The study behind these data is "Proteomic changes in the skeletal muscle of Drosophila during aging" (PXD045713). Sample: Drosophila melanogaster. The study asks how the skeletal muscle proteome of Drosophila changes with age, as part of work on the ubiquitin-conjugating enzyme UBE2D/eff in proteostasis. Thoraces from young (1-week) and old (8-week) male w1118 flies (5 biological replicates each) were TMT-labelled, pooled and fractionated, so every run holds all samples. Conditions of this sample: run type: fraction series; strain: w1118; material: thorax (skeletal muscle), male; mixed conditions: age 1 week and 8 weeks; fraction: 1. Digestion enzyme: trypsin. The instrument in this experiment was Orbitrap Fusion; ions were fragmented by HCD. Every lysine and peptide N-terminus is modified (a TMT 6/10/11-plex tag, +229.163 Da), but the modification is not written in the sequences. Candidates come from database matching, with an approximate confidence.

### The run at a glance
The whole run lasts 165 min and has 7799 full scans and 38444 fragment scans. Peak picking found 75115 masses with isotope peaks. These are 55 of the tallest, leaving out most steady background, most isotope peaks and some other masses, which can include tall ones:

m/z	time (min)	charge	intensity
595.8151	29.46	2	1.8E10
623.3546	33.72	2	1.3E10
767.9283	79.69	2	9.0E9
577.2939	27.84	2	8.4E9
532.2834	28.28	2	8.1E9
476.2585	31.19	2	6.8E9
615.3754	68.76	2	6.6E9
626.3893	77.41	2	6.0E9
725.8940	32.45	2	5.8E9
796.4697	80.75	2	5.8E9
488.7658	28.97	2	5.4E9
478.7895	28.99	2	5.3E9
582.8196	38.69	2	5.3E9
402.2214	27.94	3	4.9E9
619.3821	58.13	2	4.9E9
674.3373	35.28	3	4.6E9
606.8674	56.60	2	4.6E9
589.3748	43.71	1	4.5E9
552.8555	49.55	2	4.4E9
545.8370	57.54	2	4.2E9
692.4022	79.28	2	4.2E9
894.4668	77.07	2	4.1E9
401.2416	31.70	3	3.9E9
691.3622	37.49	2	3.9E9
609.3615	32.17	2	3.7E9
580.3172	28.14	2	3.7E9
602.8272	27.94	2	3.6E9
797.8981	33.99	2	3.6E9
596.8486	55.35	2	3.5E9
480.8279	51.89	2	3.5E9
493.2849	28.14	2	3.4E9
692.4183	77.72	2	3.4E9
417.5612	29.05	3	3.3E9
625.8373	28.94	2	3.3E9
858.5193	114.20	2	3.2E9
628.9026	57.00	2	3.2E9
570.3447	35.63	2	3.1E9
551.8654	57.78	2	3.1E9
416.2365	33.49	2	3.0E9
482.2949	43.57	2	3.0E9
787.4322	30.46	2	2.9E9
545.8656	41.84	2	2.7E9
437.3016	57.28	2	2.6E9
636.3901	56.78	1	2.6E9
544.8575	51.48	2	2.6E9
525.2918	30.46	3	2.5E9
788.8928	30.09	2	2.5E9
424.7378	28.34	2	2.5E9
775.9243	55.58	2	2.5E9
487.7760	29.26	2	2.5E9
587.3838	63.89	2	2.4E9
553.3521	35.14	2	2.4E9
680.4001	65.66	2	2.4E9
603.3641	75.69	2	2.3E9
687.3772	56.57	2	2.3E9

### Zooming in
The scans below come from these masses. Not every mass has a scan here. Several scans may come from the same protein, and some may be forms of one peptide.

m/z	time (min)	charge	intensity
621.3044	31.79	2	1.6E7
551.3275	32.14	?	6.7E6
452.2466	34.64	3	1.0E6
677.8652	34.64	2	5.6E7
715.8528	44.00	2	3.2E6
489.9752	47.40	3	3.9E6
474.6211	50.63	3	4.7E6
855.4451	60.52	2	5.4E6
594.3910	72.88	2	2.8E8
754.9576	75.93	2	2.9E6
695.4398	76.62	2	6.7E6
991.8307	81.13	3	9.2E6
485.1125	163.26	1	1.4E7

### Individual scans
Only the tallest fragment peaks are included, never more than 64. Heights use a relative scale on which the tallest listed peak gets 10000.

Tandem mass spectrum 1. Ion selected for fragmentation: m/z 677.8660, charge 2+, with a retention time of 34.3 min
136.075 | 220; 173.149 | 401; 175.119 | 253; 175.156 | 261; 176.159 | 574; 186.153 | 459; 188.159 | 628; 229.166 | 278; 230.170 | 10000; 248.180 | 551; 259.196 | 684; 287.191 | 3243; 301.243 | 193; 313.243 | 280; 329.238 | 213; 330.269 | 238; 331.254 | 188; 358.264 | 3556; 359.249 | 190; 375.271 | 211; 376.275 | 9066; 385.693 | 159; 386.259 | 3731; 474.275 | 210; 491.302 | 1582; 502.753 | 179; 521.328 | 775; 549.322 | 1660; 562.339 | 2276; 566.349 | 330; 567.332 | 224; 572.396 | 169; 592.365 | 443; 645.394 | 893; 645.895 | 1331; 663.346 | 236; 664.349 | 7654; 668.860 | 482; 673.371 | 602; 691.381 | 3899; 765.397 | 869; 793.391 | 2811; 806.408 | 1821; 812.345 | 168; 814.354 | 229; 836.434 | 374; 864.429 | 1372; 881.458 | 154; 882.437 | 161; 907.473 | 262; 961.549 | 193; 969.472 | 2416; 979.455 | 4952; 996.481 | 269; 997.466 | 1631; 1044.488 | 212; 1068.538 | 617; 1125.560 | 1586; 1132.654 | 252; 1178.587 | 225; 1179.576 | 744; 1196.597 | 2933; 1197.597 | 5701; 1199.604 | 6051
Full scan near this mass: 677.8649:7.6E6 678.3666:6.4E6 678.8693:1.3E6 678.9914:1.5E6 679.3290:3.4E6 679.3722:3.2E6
First choice: GVYDEADK
Confidence in the match: secure, 99%
From: Probable methylthioribulose-1-phosphate dehydratase (CG11134, Q9VY93)
Explained peaks: 376.275 is y1, 491.302 is y2, 562.339 is y3, 691.381 is y4, 806.408 is y5, 969.472 is y6, 1068.538 is y7, 287.191 is b1, 386.259 is b2, 549.322 is b3, 664.349 is b4, 793.391 is b5, 864.429 is b6, 979.455 is b7, 359.249 is y1-NH3, 474.275 is y2-NH3, 673.371 is y4-H2O, 259.196 is a1, 358.264 is a2, 521.328 is a3, 765.397 is a5, 836.434 is a6, 668.860 is parent-H2O^2, 136.075 is Y immonium, 230.170 is tag ion

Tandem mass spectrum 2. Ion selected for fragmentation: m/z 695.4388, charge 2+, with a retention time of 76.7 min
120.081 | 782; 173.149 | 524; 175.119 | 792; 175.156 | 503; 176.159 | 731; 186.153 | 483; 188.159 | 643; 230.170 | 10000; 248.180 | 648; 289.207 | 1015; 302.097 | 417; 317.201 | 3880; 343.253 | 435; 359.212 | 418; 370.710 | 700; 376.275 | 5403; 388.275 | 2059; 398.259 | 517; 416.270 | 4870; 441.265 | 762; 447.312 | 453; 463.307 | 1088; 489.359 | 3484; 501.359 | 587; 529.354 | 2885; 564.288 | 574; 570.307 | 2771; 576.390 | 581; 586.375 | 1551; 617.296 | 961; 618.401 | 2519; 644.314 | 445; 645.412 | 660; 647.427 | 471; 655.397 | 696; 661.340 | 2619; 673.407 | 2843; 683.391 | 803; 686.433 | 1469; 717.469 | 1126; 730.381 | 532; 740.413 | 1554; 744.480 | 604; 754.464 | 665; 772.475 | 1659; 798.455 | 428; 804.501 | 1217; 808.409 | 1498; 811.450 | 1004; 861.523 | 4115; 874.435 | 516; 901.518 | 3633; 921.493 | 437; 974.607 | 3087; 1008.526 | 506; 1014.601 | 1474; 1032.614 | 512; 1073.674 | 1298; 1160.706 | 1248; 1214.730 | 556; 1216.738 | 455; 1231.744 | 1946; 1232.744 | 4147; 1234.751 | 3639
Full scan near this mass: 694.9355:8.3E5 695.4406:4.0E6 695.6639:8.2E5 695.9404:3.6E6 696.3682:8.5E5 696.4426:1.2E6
First choice: SVLGSVELK
Confidence in the match: secure, 99%
From: GH02426p (CG33111, Q7YTY2)
Explained peaks: 376.275 is y1, 489.359 is y2, 618.401 is y3, 717.469 is y4, 804.501 is y5, 861.523 is y6, 974.607 is y7, 1073.674 is y8, 317.201 is b1, 416.270 is b2, 529.354 is b3, 586.375 is b4, 673.407 is b5, 772.475 is b6, 901.518 is b7, 1014.601 is b8, 398.259 is b2-H2O, 655.397 is b5-H2O, 754.464 is b6-H2O, 289.207 is a1, 388.275 is a2, 501.359 is a3, 645.412 is a5, 744.480 is a6, 686.433 is parent-H2O^2, 230.170 is tag ion

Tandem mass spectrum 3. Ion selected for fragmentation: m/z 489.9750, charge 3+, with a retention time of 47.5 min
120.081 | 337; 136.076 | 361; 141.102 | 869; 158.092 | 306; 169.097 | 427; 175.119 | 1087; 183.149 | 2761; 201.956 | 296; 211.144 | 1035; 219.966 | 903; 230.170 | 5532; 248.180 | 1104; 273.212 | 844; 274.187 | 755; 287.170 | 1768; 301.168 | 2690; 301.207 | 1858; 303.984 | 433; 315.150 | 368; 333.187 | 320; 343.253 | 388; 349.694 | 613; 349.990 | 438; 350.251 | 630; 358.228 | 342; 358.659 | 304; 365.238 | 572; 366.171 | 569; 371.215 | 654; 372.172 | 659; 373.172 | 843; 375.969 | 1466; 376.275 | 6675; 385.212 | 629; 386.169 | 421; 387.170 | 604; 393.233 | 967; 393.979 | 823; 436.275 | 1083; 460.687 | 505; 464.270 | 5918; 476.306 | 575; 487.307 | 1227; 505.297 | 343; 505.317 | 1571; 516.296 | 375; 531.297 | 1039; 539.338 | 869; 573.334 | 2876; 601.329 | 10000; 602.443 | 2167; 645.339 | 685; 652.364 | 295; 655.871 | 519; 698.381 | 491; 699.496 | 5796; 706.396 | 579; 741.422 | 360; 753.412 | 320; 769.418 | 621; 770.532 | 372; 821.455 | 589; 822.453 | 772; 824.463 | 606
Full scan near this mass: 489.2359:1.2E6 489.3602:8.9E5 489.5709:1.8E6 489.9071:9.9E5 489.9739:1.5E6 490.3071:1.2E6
First choice: AYHPAPIIK
Confidence in the match: secure, 99%
From: MIP11526p (Dmel\CG13062, Q9VV27)
Explained peaks: 376.275 is y1, 602.443 is y3, 699.496 is y4, 350.251 is y4^2, 770.532 is y5, 301.207 is b1, 464.270 is b2, 601.329 is b3, 301.168 is b3^2, 698.381 is b4, 349.694 is b4^2, 769.418 is b5, 385.212 is b5^2, 273.212 is a1, 436.275 is a2, 573.334 is a3, 741.422 is a5, 141.102 is int PA-CO, 169.097 is int PA, 183.149 is int PI-CO, 211.144 is int PI, 136.076 is Y immonium, 230.170 is tag ion

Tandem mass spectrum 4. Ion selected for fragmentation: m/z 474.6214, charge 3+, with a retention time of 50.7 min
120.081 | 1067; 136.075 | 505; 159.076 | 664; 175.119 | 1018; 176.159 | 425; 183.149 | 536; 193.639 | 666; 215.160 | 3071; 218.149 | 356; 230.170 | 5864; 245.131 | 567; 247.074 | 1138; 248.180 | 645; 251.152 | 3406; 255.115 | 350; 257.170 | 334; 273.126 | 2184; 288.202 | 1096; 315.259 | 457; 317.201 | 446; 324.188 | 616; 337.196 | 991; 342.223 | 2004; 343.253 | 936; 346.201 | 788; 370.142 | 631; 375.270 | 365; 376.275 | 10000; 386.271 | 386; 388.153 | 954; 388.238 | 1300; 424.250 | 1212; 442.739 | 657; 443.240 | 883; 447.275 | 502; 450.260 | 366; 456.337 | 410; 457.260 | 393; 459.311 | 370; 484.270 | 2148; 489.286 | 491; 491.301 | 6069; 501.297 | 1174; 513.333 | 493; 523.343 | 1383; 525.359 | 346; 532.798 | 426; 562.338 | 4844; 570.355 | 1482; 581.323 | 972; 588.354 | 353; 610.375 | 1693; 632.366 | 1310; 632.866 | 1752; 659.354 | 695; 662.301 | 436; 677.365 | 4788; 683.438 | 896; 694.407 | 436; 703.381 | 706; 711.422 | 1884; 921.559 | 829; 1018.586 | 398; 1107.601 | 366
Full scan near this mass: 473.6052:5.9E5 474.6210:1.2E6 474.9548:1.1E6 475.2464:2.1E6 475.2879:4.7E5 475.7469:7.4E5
First choice: RDPITSFK
Confidence in the match: secure, 99%
From: Pyruvate dehydrogenase E1 component subunit alpha (Pdha1, Q7KVX1)
Explained peaks: 376.275 is y1, 523.343 is y2, 610.375 is y3, 921.559 is y6, 346.201 is y7^3, 386.271 is b1, 193.639 is b1^2, 501.297 is b2, 251.152 is b2^2, 450.260 is b6^2, 484.270 is b2-NH3, 581.323 is b3-NH3, 694.407 is b4-NH3, 570.355 is a3, 120.081 is F immonium, 230.170 is tag ion

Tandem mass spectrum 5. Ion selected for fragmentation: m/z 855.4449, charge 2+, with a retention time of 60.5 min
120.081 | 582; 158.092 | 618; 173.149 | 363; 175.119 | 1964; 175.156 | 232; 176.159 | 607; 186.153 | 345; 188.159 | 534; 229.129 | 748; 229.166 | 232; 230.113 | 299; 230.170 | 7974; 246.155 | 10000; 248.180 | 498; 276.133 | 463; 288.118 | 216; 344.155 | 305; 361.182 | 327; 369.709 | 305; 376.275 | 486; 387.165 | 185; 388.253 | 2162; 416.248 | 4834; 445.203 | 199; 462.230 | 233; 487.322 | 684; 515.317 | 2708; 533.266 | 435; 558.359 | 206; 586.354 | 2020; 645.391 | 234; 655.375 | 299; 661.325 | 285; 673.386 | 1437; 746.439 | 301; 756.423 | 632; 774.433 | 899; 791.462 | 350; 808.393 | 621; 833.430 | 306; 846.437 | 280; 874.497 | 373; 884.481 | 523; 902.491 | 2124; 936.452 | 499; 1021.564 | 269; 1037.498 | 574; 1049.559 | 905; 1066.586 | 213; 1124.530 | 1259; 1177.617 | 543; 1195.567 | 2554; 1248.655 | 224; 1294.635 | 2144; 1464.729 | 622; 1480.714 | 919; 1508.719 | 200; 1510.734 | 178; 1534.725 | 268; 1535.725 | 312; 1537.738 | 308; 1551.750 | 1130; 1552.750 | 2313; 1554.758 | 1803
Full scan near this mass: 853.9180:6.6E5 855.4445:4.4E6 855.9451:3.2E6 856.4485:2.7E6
First choice: WVASTQFQATDAR
Confidence in the match: secure, 99%
From: Aminopeptidase (superdeath, Q7KRW4)
Explained peaks: 175.119 is y1, 246.155 is y2, 361.182 is y3, 462.230 is y4, 533.266 is y5, 661.325 is y6, 808.393 is y7, 936.452 is y8, 1037.498 is y9, 1124.530 is y10, 1195.567 is y11, 1294.635 is y12, 416.248 is b1, 515.317 is b2, 586.354 is b3, 673.386 is b4, 774.433 is b5, 902.491 is b6, 1049.559 is b7, 1177.617 is b8, 1248.655 is b9, 1464.729 is b11, 158.092 is y1-NH3, 229.129 is y2-NH3, 344.155 is y3-NH3, 445.203 is y4-NH3, 655.375 is b4-H2O, 756.423 is b5-H2O, 884.481 is b6-H2O, 388.253 is a1, 487.322 is a2, 558.359 is a3, 645.391 is a4, 746.439 is a5, 874.497 is a6, 1021.564 is a7, 846.437 is parent-H2O^2, 230.113 is int TQ, 276.133 is int QF, 288.118 is int ATD, 120.081 is F immonium, 230.170 is tag ion

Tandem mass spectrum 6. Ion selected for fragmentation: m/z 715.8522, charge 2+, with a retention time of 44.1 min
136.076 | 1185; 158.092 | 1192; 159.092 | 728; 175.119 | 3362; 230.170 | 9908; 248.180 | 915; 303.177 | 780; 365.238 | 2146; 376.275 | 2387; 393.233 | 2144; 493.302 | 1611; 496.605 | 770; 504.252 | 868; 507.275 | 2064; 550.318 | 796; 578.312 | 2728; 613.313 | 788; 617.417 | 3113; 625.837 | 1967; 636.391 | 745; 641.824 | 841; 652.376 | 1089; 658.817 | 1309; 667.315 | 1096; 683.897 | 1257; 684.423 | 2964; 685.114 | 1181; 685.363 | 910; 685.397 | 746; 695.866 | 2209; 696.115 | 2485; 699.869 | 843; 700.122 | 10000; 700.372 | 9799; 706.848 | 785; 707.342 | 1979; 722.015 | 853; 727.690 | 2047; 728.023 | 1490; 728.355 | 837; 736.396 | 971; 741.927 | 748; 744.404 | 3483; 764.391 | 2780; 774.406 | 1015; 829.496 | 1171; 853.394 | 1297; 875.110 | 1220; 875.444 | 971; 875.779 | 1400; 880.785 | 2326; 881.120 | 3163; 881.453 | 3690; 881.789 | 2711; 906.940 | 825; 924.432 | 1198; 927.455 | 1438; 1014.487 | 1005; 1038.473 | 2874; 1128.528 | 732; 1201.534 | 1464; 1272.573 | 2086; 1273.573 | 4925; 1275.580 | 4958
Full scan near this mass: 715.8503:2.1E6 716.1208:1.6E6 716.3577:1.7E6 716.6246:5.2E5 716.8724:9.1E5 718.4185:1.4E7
First choice: YNAWYSNAGR
Confidence in the match: secure, 99%
From: Beta-glucuronidase (CG15117, Q6NL66)
Explained peaks: 175.119 is y1, 303.177 is y3, 504.252 is y5, 667.315 is y6, 853.394 is y7, 924.432 is y8, 1038.473 is y9, 393.233 is b1, 507.275 is b2, 578.312 is b3, 764.391 is b4, 927.455 is b5, 1014.487 is b6, 1128.528 is b7, 158.092 is y1-NH3, 365.238 is a1, 550.318 is a3, 736.396 is a4, 706.848 is parent-H2O^2, 707.342 is parent-NH3^2, 136.076 is Y immonium, 159.092 is W immonium, 230.170 is tag ion

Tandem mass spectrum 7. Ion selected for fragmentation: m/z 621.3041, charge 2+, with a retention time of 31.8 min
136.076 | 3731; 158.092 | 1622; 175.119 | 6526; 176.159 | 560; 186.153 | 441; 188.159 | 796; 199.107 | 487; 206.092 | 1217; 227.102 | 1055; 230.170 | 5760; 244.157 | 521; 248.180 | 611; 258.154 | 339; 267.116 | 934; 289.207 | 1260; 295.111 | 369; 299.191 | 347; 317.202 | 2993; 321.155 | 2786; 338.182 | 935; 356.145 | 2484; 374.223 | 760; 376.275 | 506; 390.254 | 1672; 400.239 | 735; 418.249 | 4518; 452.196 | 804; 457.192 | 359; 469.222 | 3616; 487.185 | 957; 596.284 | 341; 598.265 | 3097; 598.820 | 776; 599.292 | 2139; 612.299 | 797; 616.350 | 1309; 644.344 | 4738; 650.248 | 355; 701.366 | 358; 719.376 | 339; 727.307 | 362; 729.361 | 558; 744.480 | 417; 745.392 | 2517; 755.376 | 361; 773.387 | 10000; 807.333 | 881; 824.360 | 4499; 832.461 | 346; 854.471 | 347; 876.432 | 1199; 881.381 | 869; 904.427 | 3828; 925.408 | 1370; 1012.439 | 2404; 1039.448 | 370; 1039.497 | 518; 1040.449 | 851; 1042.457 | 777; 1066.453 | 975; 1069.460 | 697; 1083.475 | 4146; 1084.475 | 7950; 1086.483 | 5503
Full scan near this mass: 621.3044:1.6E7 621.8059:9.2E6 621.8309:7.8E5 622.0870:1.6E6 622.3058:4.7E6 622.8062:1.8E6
First choice: STPEEMYR
Confidence in the match: secure, 99%
From: Tyrosine-protein kinase Fer (FER, P18106)
Explained peaks: 175.119 is y1, 338.182 is y2, 469.222 is y3, 598.265 is y4, 727.307 is y5, 824.360 is y6, 925.408 is y7, 317.202 is b1, 418.249 is b2, 644.344 is b4, 773.387 is b5, 904.427 is b6, 158.092 is y1-NH3, 321.155 is y2-NH3, 452.196 is y3-NH3, 807.333 is y6-NH3, 400.239 is b2-H2O, 755.376 is b5-H2O, 289.207 is a1, 390.254 is a2, 616.350 is a4, 745.392 is a5, 876.432 is a6, 612.299 is parent-H2O^2, 199.107 is int TP, 227.102 is int PE, 267.116 is int MY-CO, 295.111 is int MY, 356.145 is int PEE, 457.192 is int TPEE, 487.185 is int PEEM, 650.248 is int PEEMY, 136.076 is Y immonium, 230.170 is tag ion

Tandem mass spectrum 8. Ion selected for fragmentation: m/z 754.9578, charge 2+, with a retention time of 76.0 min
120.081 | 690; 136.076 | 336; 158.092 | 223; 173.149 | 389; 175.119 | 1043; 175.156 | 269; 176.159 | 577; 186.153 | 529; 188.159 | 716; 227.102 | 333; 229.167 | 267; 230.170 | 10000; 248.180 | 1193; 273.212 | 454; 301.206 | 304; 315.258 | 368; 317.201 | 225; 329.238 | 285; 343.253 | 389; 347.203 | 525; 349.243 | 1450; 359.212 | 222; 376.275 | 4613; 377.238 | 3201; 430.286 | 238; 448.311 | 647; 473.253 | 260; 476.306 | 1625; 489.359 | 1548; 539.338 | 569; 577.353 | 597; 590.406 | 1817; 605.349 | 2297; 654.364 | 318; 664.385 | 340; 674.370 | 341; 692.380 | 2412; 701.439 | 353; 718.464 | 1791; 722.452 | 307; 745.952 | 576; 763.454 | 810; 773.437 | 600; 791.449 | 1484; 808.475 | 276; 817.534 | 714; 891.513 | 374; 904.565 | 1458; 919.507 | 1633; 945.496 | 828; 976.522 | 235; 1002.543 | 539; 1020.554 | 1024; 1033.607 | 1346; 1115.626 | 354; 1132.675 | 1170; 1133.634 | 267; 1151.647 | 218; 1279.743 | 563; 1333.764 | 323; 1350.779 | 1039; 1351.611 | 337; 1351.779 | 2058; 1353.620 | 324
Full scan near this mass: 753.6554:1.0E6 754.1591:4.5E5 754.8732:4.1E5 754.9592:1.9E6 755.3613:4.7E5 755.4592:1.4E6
First choice: FVESVQTLK
Confidence in the match: secure, 99%
From: Alsin homolog (Als2, Q9VNZ8)
Explained peaks: 376.275 is y1, 489.359 is y2, 590.406 is y3, 718.464 is y4, 817.534 is y5, 904.565 is y6, 1033.607 is y7, 1132.675 is y8, 377.238 is b1, 476.306 is b2, 605.349 is b3, 692.380 is b4, 791.449 is b5, 919.507 is b6, 1020.554 is b7, 1133.634 is b8, 701.439 is y4-NH3, 674.370 is b4-H2O, 773.437 is b5-H2O, 1002.543 is b7-H2O, 1115.626 is b8-H2O, 349.243 is a1, 448.311 is a2, 577.353 is a3, 664.385 is a4, 763.454 is a5, 891.513 is a6, 745.952 is parent-H2O^2, 120.081 is F immonium, 230.170 is tag ion

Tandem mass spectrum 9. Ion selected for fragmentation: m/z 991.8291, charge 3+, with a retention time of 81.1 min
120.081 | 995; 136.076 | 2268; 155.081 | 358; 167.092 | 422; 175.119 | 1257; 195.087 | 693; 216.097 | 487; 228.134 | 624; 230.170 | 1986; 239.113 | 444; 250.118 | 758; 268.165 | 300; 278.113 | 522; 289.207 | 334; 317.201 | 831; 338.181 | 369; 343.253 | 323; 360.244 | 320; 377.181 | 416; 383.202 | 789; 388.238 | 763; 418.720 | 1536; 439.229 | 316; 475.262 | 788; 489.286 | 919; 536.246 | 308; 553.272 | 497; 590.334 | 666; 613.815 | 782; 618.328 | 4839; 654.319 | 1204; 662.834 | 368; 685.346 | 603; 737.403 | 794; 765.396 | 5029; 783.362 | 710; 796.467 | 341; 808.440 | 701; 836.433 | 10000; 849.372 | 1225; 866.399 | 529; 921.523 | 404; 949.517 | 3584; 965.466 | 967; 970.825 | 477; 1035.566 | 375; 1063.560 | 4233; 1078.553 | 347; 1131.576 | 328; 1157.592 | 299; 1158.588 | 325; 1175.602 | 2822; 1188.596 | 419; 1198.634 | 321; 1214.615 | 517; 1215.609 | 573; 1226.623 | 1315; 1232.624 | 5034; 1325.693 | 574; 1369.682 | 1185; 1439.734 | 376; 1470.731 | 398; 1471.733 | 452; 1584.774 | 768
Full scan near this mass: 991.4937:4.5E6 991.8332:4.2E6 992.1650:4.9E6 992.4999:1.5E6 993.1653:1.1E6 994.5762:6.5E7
First choice: SATEFAINYVNTHGPLVM(+15.99)ETNTYR
Confidence in the match: secure, 99%
From: Pyruvate dehydrogenase E1 component subunit alpha (Pdha1, Q7KVX1)
Explained peaks: 175.119 is y1, 338.181 is y2, 439.229 is y3, 553.272 is y4, 654.319 is y5, 783.362 is y6, 317.201 is b1, 388.238 is b2, 489.286 is b3, 618.328 is b4, 765.396 is b5, 836.433 is b6, 949.517 is b7, 1063.560 is b8, 1226.623 is b9, 1325.693 is b10, 1439.734 is b11, 536.246 is y4-NH3, 866.399 is y7-CH4SO, 965.466 is y8-CH4SO, 1078.553 is y9-CH4SO, 1175.602 is y10-CH4SO, 1232.624 is y11-CH4SO, 1369.682 is y12-CH4SO, 1470.731 is y13-CH4SO, 1584.774 is y14-CH4SO, 289.207 is a1, 360.244 is a2, 590.334 is a4, 737.403 is a5, 808.440 is a6, 921.523 is a7, 1035.566 is a8, 1198.634 is a9, 155.081 is int GP, 167.092 is int HG-CO, 195.087 is int HG, 216.097 is int NT, 228.134 is int IN, 239.113 is int TH, 250.118 is int NY-CO, 268.165 is int GPL, 278.113 is int NY, 377.181 is int NYV, 120.081 is F immonium, 136.076 is Y immonium, 230.170 is tag ion, 1471.733 is y13-CH4SO+i

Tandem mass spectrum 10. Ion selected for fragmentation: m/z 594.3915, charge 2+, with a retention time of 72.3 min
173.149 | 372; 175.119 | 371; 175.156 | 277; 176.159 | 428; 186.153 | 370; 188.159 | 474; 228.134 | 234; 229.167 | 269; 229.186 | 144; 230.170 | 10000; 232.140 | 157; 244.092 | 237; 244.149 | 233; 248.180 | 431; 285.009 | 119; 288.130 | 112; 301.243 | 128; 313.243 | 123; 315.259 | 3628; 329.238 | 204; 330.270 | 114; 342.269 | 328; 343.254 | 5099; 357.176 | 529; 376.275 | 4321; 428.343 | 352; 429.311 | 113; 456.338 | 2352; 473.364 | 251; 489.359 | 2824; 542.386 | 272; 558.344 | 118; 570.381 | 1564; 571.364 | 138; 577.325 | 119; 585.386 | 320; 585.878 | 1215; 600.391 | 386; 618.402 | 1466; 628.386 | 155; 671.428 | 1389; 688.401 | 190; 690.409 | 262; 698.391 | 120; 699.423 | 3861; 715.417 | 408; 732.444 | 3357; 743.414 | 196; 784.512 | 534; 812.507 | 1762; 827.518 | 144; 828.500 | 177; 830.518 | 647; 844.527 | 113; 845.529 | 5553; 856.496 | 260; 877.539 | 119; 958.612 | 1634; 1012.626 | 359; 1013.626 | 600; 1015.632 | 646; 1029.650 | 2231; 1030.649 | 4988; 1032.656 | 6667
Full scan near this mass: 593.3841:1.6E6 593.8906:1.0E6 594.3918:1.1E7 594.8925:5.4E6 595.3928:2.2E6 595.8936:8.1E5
First choice: LLDGAIK
Confidence in the match: secure, 98%
From: Dynein-1, subspecies f (Dhc98D, Q9VAV5)
Explained peaks: 376.275 is y1, 489.359 is y2, 732.444 is y5, 845.529 is y6, 343.254 is b1, 456.338 is b2, 571.364 is b3, 628.386 is b4, 699.423 is b5, 812.507 is b6, 542.386 is y3-H2O, 600.391 is y4-NH3, 715.417 is y5-NH3, 827.518 is y6-H2O, 828.500 is y6-NH3, 315.259 is a1, 428.343 is a2, 671.428 is a5, 784.512 is a6, 585.386 is parent-H2O^2, 585.878 is parent-NH3^2, 244.092 is int DGA, 357.176 is int LDGA, 230.170 is tag ion

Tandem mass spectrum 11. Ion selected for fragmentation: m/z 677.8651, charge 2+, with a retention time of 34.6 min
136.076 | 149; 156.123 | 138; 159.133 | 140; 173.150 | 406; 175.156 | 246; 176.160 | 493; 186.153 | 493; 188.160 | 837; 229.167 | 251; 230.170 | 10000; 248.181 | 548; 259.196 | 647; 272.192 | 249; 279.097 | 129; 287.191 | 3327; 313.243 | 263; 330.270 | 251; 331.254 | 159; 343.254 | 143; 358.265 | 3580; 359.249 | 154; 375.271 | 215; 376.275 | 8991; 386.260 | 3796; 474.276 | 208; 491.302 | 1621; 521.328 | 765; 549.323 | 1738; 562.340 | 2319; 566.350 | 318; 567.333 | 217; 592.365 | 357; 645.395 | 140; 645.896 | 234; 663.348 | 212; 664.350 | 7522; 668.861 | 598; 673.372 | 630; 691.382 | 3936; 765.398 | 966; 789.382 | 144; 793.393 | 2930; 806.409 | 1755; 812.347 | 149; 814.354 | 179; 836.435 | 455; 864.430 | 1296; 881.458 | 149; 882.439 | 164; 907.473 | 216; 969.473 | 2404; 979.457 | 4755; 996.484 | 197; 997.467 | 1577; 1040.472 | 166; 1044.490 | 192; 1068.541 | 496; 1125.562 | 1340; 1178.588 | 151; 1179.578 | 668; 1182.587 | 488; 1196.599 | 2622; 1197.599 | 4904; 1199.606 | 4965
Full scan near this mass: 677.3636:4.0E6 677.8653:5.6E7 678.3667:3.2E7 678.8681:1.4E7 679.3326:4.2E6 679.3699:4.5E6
Same precursor as scan 1 and at about the same time. Recurring here: that scan's b7, y1, y2, y3, y4, y5, y6 and y7.
First choice: GVYDEADK
Confidence in the match: secure, 99%
From: Probable methylthioribulose-1-phosphate dehydratase (CG11134, Q9VY93)
Explained peaks: 376.275 is y1, 491.302 is y2, 562.340 is y3, 691.382 is y4, 806.409 is y5, 969.473 is y6, 1068.541 is y7, 287.191 is b1, 386.260 is b2, 549.323 is b3, 664.350 is b4, 793.393 is b5, 864.430 is b6, 979.457 is b7, 359.249 is y1-NH3, 474.276 is y2-NH3, 673.372 is y4-H2O, 789.382 is y5-NH3, 259.196 is a1, 358.265 is a2, 521.328 is a3, 765.398 is a5, 836.435 is a6, 668.861 is parent-H2O^2, 279.097 is int YD, 136.076 is Y immonium, 230.170 is tag ion

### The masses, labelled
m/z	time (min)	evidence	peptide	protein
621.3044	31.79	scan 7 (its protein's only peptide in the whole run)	STPEEMYR	FER (rests on one peptide)
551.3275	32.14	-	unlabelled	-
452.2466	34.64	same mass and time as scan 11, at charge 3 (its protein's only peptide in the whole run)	GVYDEADK	CG11134 (rests on one peptide)
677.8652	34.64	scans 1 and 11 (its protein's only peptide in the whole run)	GVYDEADK	CG11134 (rests on one peptide)
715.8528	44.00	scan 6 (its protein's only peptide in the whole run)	YNAWYSNAGR	Beta-glucuronidase (Q6NL66) (rests on one peptide)
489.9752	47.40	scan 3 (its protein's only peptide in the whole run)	AYHPAPIIK	MIP11526p (Q9VV27) (rests on one peptide)
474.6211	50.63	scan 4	RDPITSFK	Pdha1
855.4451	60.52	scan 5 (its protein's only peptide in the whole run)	WVASTQFQATDAR	superdeath (rests on one peptide)
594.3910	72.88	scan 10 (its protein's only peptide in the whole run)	LLDGAIK	Dhc98D (rests on one peptide)
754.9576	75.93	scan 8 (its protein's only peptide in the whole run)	FVESVQTLK	Als2 (rests on one peptide)
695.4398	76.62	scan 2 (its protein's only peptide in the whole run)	SVLGSVELK	GH02426p (Q7YTY2) (rests on one peptide)
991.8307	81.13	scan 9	SATEFAINYVNTHGPLVM(+15.99)ETNTYR	Pdha1
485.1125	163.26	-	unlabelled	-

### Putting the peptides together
- Scans 4 and 9: 2 peptides of Pyruvate dehydrogenase E1 component subunit alpha (Pdha1, Q7KVX1). These scans cover residues 312-335 and 361-368 of its 443 residues.